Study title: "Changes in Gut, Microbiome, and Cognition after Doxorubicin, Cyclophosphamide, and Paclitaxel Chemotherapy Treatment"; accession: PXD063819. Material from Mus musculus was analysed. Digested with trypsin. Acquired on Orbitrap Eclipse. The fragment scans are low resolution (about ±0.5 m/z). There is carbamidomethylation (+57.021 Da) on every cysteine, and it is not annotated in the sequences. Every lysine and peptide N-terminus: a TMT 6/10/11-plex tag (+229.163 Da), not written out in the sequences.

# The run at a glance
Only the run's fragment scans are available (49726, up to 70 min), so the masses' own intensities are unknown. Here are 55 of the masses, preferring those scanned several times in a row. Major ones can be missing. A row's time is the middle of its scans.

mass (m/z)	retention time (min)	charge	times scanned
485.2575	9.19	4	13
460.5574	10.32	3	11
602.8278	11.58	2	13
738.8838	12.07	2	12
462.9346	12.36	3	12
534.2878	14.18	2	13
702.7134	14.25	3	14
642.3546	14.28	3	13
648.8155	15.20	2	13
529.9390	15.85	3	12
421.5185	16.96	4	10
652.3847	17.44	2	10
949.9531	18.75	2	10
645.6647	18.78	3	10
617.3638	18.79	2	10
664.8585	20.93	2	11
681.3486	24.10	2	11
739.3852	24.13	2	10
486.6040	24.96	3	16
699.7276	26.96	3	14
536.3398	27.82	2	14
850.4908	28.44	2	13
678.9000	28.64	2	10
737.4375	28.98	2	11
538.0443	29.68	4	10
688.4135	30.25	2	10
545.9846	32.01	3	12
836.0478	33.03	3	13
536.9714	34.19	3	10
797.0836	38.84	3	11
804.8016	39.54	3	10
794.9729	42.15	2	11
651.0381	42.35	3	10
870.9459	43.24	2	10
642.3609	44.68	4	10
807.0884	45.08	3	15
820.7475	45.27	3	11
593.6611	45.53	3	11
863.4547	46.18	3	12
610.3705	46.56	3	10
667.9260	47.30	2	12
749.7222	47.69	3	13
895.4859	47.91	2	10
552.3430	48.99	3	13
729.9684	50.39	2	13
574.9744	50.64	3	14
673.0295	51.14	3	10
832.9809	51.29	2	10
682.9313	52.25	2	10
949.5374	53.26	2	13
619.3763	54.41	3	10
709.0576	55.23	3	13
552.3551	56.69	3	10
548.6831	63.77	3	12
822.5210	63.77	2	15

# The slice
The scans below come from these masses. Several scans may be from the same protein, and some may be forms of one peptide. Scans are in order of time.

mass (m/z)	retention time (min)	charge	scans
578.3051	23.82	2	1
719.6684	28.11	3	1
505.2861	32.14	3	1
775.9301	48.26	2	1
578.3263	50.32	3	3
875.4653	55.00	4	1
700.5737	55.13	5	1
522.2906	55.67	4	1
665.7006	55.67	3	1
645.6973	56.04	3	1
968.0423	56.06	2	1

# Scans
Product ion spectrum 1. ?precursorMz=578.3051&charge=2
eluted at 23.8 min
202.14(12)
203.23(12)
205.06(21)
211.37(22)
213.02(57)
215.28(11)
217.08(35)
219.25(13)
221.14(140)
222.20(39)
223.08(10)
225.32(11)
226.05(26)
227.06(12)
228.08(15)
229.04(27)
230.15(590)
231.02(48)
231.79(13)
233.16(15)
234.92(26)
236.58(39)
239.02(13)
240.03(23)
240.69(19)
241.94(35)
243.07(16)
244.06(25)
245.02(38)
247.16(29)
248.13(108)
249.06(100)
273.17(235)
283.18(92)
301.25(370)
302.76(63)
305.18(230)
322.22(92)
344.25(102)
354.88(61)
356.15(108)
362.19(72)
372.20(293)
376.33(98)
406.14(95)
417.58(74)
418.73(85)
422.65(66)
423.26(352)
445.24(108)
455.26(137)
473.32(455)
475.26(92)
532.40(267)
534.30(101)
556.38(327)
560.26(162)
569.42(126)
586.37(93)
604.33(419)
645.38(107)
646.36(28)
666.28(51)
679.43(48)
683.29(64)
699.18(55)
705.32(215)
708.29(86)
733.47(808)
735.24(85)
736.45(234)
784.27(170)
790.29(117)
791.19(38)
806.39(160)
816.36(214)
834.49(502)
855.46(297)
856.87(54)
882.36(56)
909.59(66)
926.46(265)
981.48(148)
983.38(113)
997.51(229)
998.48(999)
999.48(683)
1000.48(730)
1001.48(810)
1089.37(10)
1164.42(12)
Assigned peaks: 733.47 [b(5)], 834.49 [b(6)], 473.32 [b(3)], 604.33 [b(4)], 301.25 [b(1)], 423.26 [y(3)], 855.46 [y(7)], 372.20 [b(2)], 273.17 [a(1)], 305.18 [y(2)-NH3], 816.36 [b(6)-H2O], 784.27 [y(6)], 981.48 [b(7)], 455.26 [b(3)-H2O], 569.42 [precursor-H2O++], 445.24 [a(3)], 344.25 [a(2)], 534.30 [y(4)-H2O], 406.14 [y(3)-NH3], 586.37 [b(4)-H2O], 322.22 [y(2)], 683.29 [y(5)], 666.28 [y(5)-NH3]
Top candidate: AATMETFR (99%)
Source protein: Alkylglycerol monooxygenase (Agmo, Q8BS35)

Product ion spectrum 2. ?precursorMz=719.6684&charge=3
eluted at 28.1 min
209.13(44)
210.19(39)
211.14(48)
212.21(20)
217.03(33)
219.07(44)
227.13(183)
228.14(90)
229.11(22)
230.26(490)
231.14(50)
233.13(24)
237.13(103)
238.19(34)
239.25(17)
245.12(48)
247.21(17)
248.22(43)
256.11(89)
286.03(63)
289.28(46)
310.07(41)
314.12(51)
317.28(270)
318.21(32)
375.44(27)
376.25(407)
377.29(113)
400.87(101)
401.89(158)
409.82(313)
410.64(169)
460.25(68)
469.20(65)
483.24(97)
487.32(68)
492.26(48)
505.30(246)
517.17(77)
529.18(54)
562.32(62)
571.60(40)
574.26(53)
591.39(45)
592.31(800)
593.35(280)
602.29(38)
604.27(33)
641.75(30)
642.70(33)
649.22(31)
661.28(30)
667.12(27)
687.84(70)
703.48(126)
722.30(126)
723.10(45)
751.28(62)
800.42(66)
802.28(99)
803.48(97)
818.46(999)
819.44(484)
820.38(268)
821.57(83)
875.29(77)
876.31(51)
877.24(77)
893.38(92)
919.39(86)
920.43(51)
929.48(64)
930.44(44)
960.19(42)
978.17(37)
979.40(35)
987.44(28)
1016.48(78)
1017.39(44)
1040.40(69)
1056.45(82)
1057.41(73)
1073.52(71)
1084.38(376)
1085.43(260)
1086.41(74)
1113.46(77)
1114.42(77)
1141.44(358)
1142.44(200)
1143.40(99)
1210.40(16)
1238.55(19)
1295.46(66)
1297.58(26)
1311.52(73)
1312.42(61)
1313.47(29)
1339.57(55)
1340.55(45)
Assigned peaks: 818.46 [b(6)], 592.31 [y(3)], 819.44 [b(6) iso1], 376.25 [y(1)], 409.82 [b(6)++], 593.35 [y(3) iso1], 505.30 [y(2)], 703.48 [y(4)-H2O], 377.29 [y(1) iso1], 483.24 [y(7)++], 919.39 [a(7)], 517.17 [b(3)], 487.32 [y(2)-H2O], 800.42 [b(6)-H2O], 929.48 [b(7)-H2O], 1339.57 [y(10)], 1340.55 [y(10) iso1], 930.44 [b(7)-H2O iso1], 1210.40 [y(9)]
Top candidate: LSSDEGEMDGADESEK (90%)
Source protein: Ataxin 7-like 1 (Atxn7l1, F7C0E4)

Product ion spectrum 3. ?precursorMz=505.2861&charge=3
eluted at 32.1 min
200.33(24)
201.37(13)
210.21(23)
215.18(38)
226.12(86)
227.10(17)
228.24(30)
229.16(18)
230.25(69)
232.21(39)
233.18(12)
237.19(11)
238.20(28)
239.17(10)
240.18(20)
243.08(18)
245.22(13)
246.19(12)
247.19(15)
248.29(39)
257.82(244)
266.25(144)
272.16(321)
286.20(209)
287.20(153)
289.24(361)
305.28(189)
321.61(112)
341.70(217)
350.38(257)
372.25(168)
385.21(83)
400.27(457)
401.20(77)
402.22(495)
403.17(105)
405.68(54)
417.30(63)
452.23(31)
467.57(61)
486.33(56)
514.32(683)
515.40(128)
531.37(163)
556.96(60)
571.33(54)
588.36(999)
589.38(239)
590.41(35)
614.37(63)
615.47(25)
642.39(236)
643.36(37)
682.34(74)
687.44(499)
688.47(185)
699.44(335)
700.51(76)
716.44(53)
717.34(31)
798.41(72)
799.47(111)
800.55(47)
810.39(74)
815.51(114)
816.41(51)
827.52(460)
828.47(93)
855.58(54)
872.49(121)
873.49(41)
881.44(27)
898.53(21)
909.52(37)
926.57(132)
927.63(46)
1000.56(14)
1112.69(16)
Assigned peaks: 588.36 [y(5)], 514.32 [b(3)], 687.44 [y(6)], 402.22 [y(4)], 827.52 [b(6)], 400.27 [b(2)], 289.24 [y(3)], 699.44 [b(5)], 272.16 [y(3)-NH3], 350.38 [b(5)++], 257.82 [b(3)++], 589.38 [y(5) iso1], 642.39 [b(4)], 688.47 [y(6) iso1], 372.25 [a(2)], 926.57 [b(7)], 515.40 [b(3) iso1], 872.49 [y(8)], 815.51 [y(7)], 403.17 [y(4) iso1], 828.47 [b(6) iso1], 385.21 [y(4)-NH3], 401.20 [b(2) iso1], 700.51 [b(5) iso1], 682.34 [b(5)-NH3], 556.96 [b(8)++], 486.33 [a(3)], 571.33 [y(5)-NH3], 816.41 [y(7) iso1], 927.63 [b(7) iso1], 873.49 [y(8) iso1], 232.21 [y(2)], 215.18 [y(2)-NH3], 643.36 [b(4) iso1], 909.52 [b(7)-NH3], 1112.69 [b(8)], 1000.56 [y(9)]
Top candidate: GINQGQVWIGGR (99%)
Source protein: Bone marrow proteoglycan (Prg2, Q61878)

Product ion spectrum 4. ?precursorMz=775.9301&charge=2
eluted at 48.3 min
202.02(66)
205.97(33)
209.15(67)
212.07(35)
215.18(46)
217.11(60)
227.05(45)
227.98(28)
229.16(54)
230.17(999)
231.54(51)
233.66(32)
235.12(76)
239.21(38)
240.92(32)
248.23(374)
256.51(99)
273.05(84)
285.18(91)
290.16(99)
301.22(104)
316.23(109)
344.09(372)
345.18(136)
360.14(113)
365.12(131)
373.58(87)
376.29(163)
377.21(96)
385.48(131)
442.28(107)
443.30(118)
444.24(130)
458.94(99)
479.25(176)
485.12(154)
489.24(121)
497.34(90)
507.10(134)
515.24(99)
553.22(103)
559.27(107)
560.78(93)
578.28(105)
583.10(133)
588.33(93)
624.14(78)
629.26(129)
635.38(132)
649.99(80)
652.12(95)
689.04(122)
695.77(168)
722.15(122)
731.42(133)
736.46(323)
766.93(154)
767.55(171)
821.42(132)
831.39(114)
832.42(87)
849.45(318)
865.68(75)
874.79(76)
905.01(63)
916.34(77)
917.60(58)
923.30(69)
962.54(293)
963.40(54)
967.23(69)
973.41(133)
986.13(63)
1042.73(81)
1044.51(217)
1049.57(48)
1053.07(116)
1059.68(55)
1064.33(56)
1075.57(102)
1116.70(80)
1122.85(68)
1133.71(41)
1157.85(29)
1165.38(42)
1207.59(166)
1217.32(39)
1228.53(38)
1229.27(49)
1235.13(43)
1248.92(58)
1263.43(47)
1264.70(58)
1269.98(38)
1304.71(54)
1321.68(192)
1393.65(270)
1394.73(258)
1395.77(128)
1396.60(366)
Assigned peaks: 344.09 [b(1)], 736.46 [b(5)], 849.45 [b(6)], 962.54 [b(7)], 1044.51 [y(9)], 479.25 [a(2)], 1207.59 [y(10)], 766.93 [precursor-H2O++], 507.10 [b(2)], 973.41 [y(8)], 635.38 [b(4)], 489.24 [b(2)-H2O], 831.39 [b(6)-H2O], 316.23 [a(1)], 578.28 [b(3)], 1075.57 [b(8)], 458.94 [y(7)++], 290.16 [y(2)], 273.05 [y(2)-NH3], 916.34 [y(7)], 963.40 [b(7) iso1]
Top candidate: NYAGTLIIWDR (99%)
Source protein: Alkylglycerol monooxygenase (Agmo, Q8BS35)

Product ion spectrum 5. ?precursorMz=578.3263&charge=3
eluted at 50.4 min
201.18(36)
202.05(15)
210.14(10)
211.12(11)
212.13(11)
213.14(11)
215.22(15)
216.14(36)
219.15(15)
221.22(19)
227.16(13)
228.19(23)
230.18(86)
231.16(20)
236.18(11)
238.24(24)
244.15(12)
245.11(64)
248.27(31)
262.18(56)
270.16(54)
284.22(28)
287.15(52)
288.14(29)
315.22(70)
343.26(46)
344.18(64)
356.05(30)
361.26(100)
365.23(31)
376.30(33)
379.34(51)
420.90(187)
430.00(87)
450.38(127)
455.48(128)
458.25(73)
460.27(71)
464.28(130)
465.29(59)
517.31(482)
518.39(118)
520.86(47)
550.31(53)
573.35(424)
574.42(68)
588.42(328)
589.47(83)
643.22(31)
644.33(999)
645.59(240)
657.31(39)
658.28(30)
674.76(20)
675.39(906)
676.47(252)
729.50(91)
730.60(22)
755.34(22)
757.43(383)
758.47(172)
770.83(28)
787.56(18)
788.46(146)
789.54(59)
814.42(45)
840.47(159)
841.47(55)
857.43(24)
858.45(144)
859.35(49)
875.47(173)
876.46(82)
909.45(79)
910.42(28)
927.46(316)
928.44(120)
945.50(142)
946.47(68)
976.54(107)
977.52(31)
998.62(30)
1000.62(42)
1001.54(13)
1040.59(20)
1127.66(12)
Assigned peaks: 644.33 [b(4)], 675.39 [y(7)], 517.31 [y(5)], 573.35 [b(3) or b(9)++], 757.43 [b(5)], 588.42 [y(6)], 927.46 [b(7)-H2O], 676.47 [y(7) iso1], 875.47 [y(9)], 758.47 [b(5) iso1], 840.47 [b(6)-H2O], 788.46 [y(8)], 858.45 [b(6)], 945.50 [b(7)], 464.28 [b(7)-H2O++], 928.44 [b(7)-H2O iso1], 518.39 [y(5) iso1], 976.54 [y(10)], 361.26 [y(3)], 729.50 [a(5)], 430.00 [b(6)++ or y(9)-NH3++], 589.47 [y(6) iso1], 876.46 [y(9) iso1], 458.25 [b(2)], 460.27 [y(4)], 315.22 [a(1)], 946.47 [b(7) iso1], 344.18 [y(3)-NH3], 245.11 [y(2)-NH3], 789.54 [y(8) iso1], 262.18 [y(2)], 841.47 [b(6)-H2O iso1], 859.35 [b(6) iso1], 977.52 [y(10) iso1], 1040.59 [b(8)-H2O]
Top candidate: LDDALTSISAGVVSR (99%)
Source protein: Alkylglycerol monooxygenase (Agmo, Q8BS35)

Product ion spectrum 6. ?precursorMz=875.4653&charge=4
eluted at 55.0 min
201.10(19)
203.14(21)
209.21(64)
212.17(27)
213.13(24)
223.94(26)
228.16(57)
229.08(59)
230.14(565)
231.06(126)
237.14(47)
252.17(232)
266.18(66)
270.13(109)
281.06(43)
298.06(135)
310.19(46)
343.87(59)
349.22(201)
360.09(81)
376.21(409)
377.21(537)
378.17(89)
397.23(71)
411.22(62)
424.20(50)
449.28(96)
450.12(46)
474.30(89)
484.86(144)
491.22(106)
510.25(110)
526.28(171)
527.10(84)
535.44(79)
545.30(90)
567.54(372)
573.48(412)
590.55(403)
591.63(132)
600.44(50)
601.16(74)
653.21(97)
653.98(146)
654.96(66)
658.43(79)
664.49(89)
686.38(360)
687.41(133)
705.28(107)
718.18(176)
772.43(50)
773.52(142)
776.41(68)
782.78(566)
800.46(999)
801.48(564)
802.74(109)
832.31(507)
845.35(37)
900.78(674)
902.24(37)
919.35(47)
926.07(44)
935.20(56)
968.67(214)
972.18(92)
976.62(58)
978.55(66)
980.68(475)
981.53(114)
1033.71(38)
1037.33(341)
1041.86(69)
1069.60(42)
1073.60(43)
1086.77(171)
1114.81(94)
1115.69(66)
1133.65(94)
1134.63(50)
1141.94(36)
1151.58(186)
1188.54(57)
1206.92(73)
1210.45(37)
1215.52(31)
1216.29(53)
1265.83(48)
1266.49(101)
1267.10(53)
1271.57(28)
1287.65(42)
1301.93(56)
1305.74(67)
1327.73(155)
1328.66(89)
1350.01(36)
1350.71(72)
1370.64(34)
Assigned peaks: 800.46 [b(5)], 900.78 [y(12)++ or y(20)+++], 782.78 [y(10)++], 801.48 [b(5) iso1], 377.21 [b(1)], 832.31 [y(11)++], 980.68 [y(13)++], 573.48 [b(3)], 376.21 [y(1)], 590.55 [y(3)], 567.54 [y(6)++], 686.38 [b(4)], 1037.33 [y(14)++], 968.67 [b(7) or b(15)++], 349.22 [a(1)], 1151.58 [y(16)++], 718.18 [y(9)++], 1086.77 [y(15)++], 1327.73 [b(10)], 484.86 [b(7)++], 687.41 [b(4) iso1], 591.63 [y(3) iso1], 705.28 [y(4)], 491.22 [y(2)], 1266.49 [y(18)++], 449.28 [b(6)++], 1133.65 [y(6)], 545.30 [a(3)], 474.30 [b(2)], 1328.66 [b(10) iso1], 378.17 [b(1) iso1], 664.49 [b(10)++], 776.41 [y(5)], 1305.74 [y(8)], 1301.93 [y(19)++], 1134.63 [y(6) iso1], 1069.60 [b(8)], 1287.65 [y(8)-H2O], 1215.52 [y(17)++]
Top candidate: FPVLNPATEEVICHVEEGDKADVDK (99%)
Source protein: Aldehyde dehydrogenase 1A1 (Aldh1a1, P24549) (or a close relative)

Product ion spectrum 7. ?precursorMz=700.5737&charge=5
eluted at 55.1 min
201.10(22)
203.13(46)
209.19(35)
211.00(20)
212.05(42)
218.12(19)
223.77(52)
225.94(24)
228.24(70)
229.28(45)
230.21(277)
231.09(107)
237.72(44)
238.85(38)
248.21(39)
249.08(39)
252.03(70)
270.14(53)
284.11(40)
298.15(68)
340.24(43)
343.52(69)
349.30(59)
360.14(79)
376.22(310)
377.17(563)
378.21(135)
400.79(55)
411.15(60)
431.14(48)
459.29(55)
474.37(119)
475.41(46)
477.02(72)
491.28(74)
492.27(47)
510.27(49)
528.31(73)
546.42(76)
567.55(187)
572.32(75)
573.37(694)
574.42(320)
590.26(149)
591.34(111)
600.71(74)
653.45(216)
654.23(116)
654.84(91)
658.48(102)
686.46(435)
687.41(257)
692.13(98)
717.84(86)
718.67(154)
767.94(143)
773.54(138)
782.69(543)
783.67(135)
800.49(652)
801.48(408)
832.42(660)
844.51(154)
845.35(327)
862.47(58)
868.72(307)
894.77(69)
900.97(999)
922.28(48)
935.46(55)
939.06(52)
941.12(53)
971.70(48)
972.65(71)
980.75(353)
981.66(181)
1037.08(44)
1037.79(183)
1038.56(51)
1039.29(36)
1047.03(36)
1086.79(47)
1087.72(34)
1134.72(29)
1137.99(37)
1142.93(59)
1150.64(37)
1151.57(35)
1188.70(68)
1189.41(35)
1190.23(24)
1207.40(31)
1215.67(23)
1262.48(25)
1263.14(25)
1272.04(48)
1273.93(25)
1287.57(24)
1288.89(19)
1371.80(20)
Same neutral mass as scan 6, in a different charge state and at about the same time. The peaks in common include scan 6's y(3), y(6)++, y(9)++, y(10)++, y(11)++, y(13)++, y(14)++ and y(17)++.
Assigned peaks: 900.97 [y(12)++], 573.37 [b(3)], 832.42 [y(11)++], 800.49 [b(5)], 377.17 [b(1)], 782.69 [y(10)++], 686.46 [b(4)], 801.48 [b(5) iso1], 980.75 [y(13)++], 574.42 [b(3) iso1], 376.22 [y(1)], 653.45 [y(8)++], 567.55 [y(6)++], 844.51 [y(18)+++], 590.26 [y(3)], 767.94 [y(16)+++], 378.21 [b(1) iso1], 474.37 [b(2)], 658.48 [a(4)], 717.84 [y(9)++], 572.32 [y(3)-H2O], 491.28 [y(2)], 349.30 [a(1)], 475.41 [b(2) iso1], 1037.08 [y(14)++], 1215.67 [y(17)++]
Top candidate: FPVLNPATEEVICHVEEGDKADVDK (99%)
Source protein: Aldehyde dehydrogenase 1A1 (Aldh1a1, P24549) (or a close relative)

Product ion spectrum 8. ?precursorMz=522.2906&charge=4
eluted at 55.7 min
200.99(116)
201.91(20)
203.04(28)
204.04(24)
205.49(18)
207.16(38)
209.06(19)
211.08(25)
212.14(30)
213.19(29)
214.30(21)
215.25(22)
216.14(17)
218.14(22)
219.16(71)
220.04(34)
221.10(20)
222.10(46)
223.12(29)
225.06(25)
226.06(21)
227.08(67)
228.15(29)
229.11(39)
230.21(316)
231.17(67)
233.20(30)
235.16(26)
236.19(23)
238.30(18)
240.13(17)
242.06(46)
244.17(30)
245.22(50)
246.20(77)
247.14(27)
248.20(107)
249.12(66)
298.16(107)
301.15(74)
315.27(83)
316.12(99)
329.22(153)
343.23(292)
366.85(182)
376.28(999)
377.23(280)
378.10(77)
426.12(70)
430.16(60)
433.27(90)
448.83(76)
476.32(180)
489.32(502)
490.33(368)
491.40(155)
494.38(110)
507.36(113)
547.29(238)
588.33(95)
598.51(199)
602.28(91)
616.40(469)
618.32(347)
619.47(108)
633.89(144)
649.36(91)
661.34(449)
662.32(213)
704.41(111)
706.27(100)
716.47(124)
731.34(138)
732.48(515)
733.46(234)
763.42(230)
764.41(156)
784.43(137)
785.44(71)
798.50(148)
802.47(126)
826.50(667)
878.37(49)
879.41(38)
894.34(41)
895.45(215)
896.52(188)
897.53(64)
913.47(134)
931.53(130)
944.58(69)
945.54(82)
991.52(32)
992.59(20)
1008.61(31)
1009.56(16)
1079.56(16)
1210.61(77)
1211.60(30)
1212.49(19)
Assigned peaks: 376.28 [y(1)], 732.48 [b(5)], 489.32 [y(2)], 661.34 [b(4)], 377.23 [y(1) iso1], 547.29 [b(3)], 733.46 [b(5) iso1], 763.42 [y(5)], 895.45 [b(6)], 366.85 [b(5)++], 476.32 [b(2)], 329.22 [b(1)], 704.41 [a(5) or y(11)-H2O++], 706.27 [y(4)], 649.36 [y(3)], 1210.61 [b(9)], 301.15 [a(1)], 245.22 [y(2)++], 991.52 [y(7)], 1008.61 [b(7)], 1211.60 [b(9) iso1], 992.59 [y(7) iso1], 1009.56 [b(7) iso1]
Top candidate: VFANAYLSDLGGCIK (99%)
Source protein: Aldehyde dehydrogenase 1A1 (Aldh1a1, P24549)

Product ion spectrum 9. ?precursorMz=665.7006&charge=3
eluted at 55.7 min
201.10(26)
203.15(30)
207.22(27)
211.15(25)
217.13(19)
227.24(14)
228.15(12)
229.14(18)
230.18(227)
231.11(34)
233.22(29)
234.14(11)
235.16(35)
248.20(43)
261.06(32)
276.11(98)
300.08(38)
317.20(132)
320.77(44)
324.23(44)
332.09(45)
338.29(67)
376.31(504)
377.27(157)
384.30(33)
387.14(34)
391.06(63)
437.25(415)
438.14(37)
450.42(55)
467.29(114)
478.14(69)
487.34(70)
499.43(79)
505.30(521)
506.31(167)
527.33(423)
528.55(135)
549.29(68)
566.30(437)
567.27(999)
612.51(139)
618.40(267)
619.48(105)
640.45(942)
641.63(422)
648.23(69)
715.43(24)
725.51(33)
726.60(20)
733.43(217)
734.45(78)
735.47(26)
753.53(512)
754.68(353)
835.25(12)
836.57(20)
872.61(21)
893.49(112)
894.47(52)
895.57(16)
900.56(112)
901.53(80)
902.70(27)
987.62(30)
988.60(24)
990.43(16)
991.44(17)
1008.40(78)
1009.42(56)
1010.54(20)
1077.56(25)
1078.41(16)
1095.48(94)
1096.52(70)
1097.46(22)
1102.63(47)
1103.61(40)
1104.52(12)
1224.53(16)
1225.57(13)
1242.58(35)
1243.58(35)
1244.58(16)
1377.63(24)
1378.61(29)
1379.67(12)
Assigned peaks: 640.45 [b(4)], 505.30 [y(2)], 753.53 [b(5)], 376.31 [y(1)], 527.33 [b(3)], 641.63 [b(4) iso1], 618.40 [y(3)], 733.43 [y(4)], 506.31 [y(2) iso1], 377.27 [y(1) iso1], 317.20 [b(1)], 900.56 [b(6)], 893.49 [y(5)], 619.48 [y(3) iso1], 1095.48 [y(7)], 901.53 [b(6) iso1], 499.43 [a(3)], 734.45 [y(4) iso1], 1008.40 [y(6)], 1096.52 [y(7) iso1], 487.34 [y(2)-H2O], 1009.42 [y(6) iso1], 894.47 [y(5) iso1], 1102.63 [b(8)], 1103.61 [b(8) iso1], 1242.58 [y(8)], 725.51 [a(5)], 987.62 [b(7)], 1377.63 [b(10)], 715.43 [y(4)-H2O]
Top candidate: SPLIIFSDCDLEK (99%)
Source protein: Mitochondrial 10-formyltetrahydrofolate dehydrogenase (Aldh1l2, Q8K009)

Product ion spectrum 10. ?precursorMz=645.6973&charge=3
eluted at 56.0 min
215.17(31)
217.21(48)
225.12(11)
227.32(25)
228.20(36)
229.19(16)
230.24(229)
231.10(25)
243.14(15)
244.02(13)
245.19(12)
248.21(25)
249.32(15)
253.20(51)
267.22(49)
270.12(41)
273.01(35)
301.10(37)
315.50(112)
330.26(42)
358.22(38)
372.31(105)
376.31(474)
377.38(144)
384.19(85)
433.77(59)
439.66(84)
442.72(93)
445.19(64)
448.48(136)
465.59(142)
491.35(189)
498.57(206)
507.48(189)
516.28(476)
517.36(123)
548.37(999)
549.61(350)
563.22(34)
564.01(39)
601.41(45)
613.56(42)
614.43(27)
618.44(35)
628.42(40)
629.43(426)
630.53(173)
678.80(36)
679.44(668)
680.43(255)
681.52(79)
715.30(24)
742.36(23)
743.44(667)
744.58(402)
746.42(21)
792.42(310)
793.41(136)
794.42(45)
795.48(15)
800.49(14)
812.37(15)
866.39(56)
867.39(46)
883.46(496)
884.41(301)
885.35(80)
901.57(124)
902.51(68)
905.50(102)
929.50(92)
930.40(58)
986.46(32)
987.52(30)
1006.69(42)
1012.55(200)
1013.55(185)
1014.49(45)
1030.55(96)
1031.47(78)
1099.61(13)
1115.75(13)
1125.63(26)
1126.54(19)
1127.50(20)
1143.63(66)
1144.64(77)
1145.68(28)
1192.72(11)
Assigned peaks: 548.37 [y(3)], 679.44 [y(4)], 743.44 [b(6)], 516.28 [b(4)], 376.31 [y(1)], 629.43 [b(5)], 744.58 [b(6) iso1], 792.42 [y(5)], 680.43 [y(4) iso1], 1012.55 [b(8)-H2O], 491.35 [y(2)], 630.53 [b(5) iso1], 377.38 [y(1) iso1], 465.59 [b(7)++], 793.41 [y(5) iso1], 517.36 [b(4) iso1], 372.31 [b(6)++], 905.50 [y(6)], 1030.55 [b(8)], 929.50 [b(7)], 1031.47 [b(8) iso1], 1143.63 [b(9)], 930.40 [b(7) iso1], 601.41 [a(5)], 330.26 [a(2)], 1006.69 [y(7)], 358.22 [b(2)], 1125.63 [b(9)-H2O], 1126.54 [b(9)-H2O iso1], 1192.72 [y(8)]
Top candidate: GASAINWTLIMGDK (99%)
Source protein: Mitochondrial 10-formyltetrahydrofolate dehydrogenase (Aldh1l2, Q8K009)

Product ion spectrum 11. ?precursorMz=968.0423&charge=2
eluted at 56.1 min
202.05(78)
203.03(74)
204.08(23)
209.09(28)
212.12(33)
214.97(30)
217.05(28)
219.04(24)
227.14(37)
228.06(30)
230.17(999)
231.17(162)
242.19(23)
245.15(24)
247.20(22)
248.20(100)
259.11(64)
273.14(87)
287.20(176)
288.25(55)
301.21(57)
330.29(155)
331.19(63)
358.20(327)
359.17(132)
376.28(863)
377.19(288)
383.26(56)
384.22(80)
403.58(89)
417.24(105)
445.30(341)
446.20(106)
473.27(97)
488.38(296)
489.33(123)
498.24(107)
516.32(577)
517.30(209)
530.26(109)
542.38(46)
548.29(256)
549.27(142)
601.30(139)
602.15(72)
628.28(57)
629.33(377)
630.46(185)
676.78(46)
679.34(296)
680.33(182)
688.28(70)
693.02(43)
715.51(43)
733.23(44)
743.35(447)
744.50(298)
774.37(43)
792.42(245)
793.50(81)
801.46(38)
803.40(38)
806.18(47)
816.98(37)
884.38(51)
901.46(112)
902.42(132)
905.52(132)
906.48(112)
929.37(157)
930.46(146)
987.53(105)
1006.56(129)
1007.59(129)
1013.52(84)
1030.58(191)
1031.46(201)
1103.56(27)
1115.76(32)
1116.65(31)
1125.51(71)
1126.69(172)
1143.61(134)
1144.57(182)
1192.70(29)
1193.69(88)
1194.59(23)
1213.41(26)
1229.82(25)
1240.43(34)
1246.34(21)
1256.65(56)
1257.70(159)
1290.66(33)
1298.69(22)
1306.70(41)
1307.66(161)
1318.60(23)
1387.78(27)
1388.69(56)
The same neutral mass as scan 10, in a different charge state and at about the same time. Recurring here: that scan's b(9), y(1), y(3), y(4), y(5), y(6), y(7) and y(8).
Assigned peaks: 376.28 [y(1)], 516.32 [b(4)], 743.35 [b(6)], 629.33 [b(5)], 445.30 [b(3)], 358.20 [b(2)], 679.34 [y(4)], 488.38 [a(4)], 377.19 [y(1) iso1], 548.29 [y(3)], 792.42 [y(5)], 517.30 [b(4) iso1], 1030.58 [b(8)], 630.46 [b(5) iso1], 287.20 [b(1)], 1126.69 [b(9)-NH3], 929.37 [b(7)], 330.29 [a(2)], 601.30 [a(5)], 1143.61 [b(9)], 905.52 [y(6)], 1006.56 [y(7)], 901.46 [a(7)], 530.26 [y(3)-H2O], 498.24 [b(4)-H2O], 446.20 [b(3) iso1], 417.24 [a(3)], 473.27 [y(2)-H2O], 1013.52 [b(8)-NH3], 793.50 [y(5) iso1], 1125.51 [b(9)-H2O], 259.11 [a(1)], 1256.65 [b(10)], 715.51 [a(6)], 774.37 [y(5)-H2O], 1306.70 [y(9)], 1192.70 [y(8)], 1387.78 [b(11)]
Top candidate: GASAINWTLIMGDK (99%)
Source protein: Mitochondrial 10-formyltetrahydrofolate dehydrogenase (Aldh1l2, Q8K009)

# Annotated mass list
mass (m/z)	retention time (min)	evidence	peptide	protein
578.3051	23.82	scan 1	AATMETFR	Agmo
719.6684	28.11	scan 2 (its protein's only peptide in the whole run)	LSSDEGEMDGADESEK	Atxn7l1 (rests on one peptide)
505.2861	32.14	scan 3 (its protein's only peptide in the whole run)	GINQGQVWIGGR	Prg2 (rests on one peptide)
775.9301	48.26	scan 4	NYAGTLIIWDR	Agmo
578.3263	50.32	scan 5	LDDALTSISAGVVSR	Agmo
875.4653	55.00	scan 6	FPVLNPATEEVICHVEEGDKADVDK	Aldh1a1 (or a close relative)
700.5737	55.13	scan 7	FPVLNPATEEVICHVEEGDKADVDK	Aldh1a1 (or a close relative)
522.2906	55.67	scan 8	VFANAYLSDLGGCIK	Aldh1a1
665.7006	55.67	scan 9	SPLIIFSDCDLEK	Aldh1l2
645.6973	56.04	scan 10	GASAINWTLIMGDK	Aldh1l2
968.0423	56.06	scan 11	GASAINWTLIMGDK	Aldh1l2

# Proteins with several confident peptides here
- Scans 1, 4 and 5: 3 peptides of Alkylglycerol monooxygenase (Agmo, Q8BS35). These scans cover residues 69-83, 235-245 and 389-396 of its 447 residues.
- Scans 6, 7 and 8: 2 peptides of Aldehyde dehydrogenase 1A1 (Aldh1a1, P24549). These scans cover residues 38-62 and 114-128 of its 501 residues. 1 of the peptides could also come from a close relative.
- Scans 9, 10 and 11: 2 peptides of Mitochondrial 10-formyltetrahydrofolate dehydrogenase (Aldh1l2, Q8K009). These scans cover residues 137-150 and 699-711 of its 923 residues.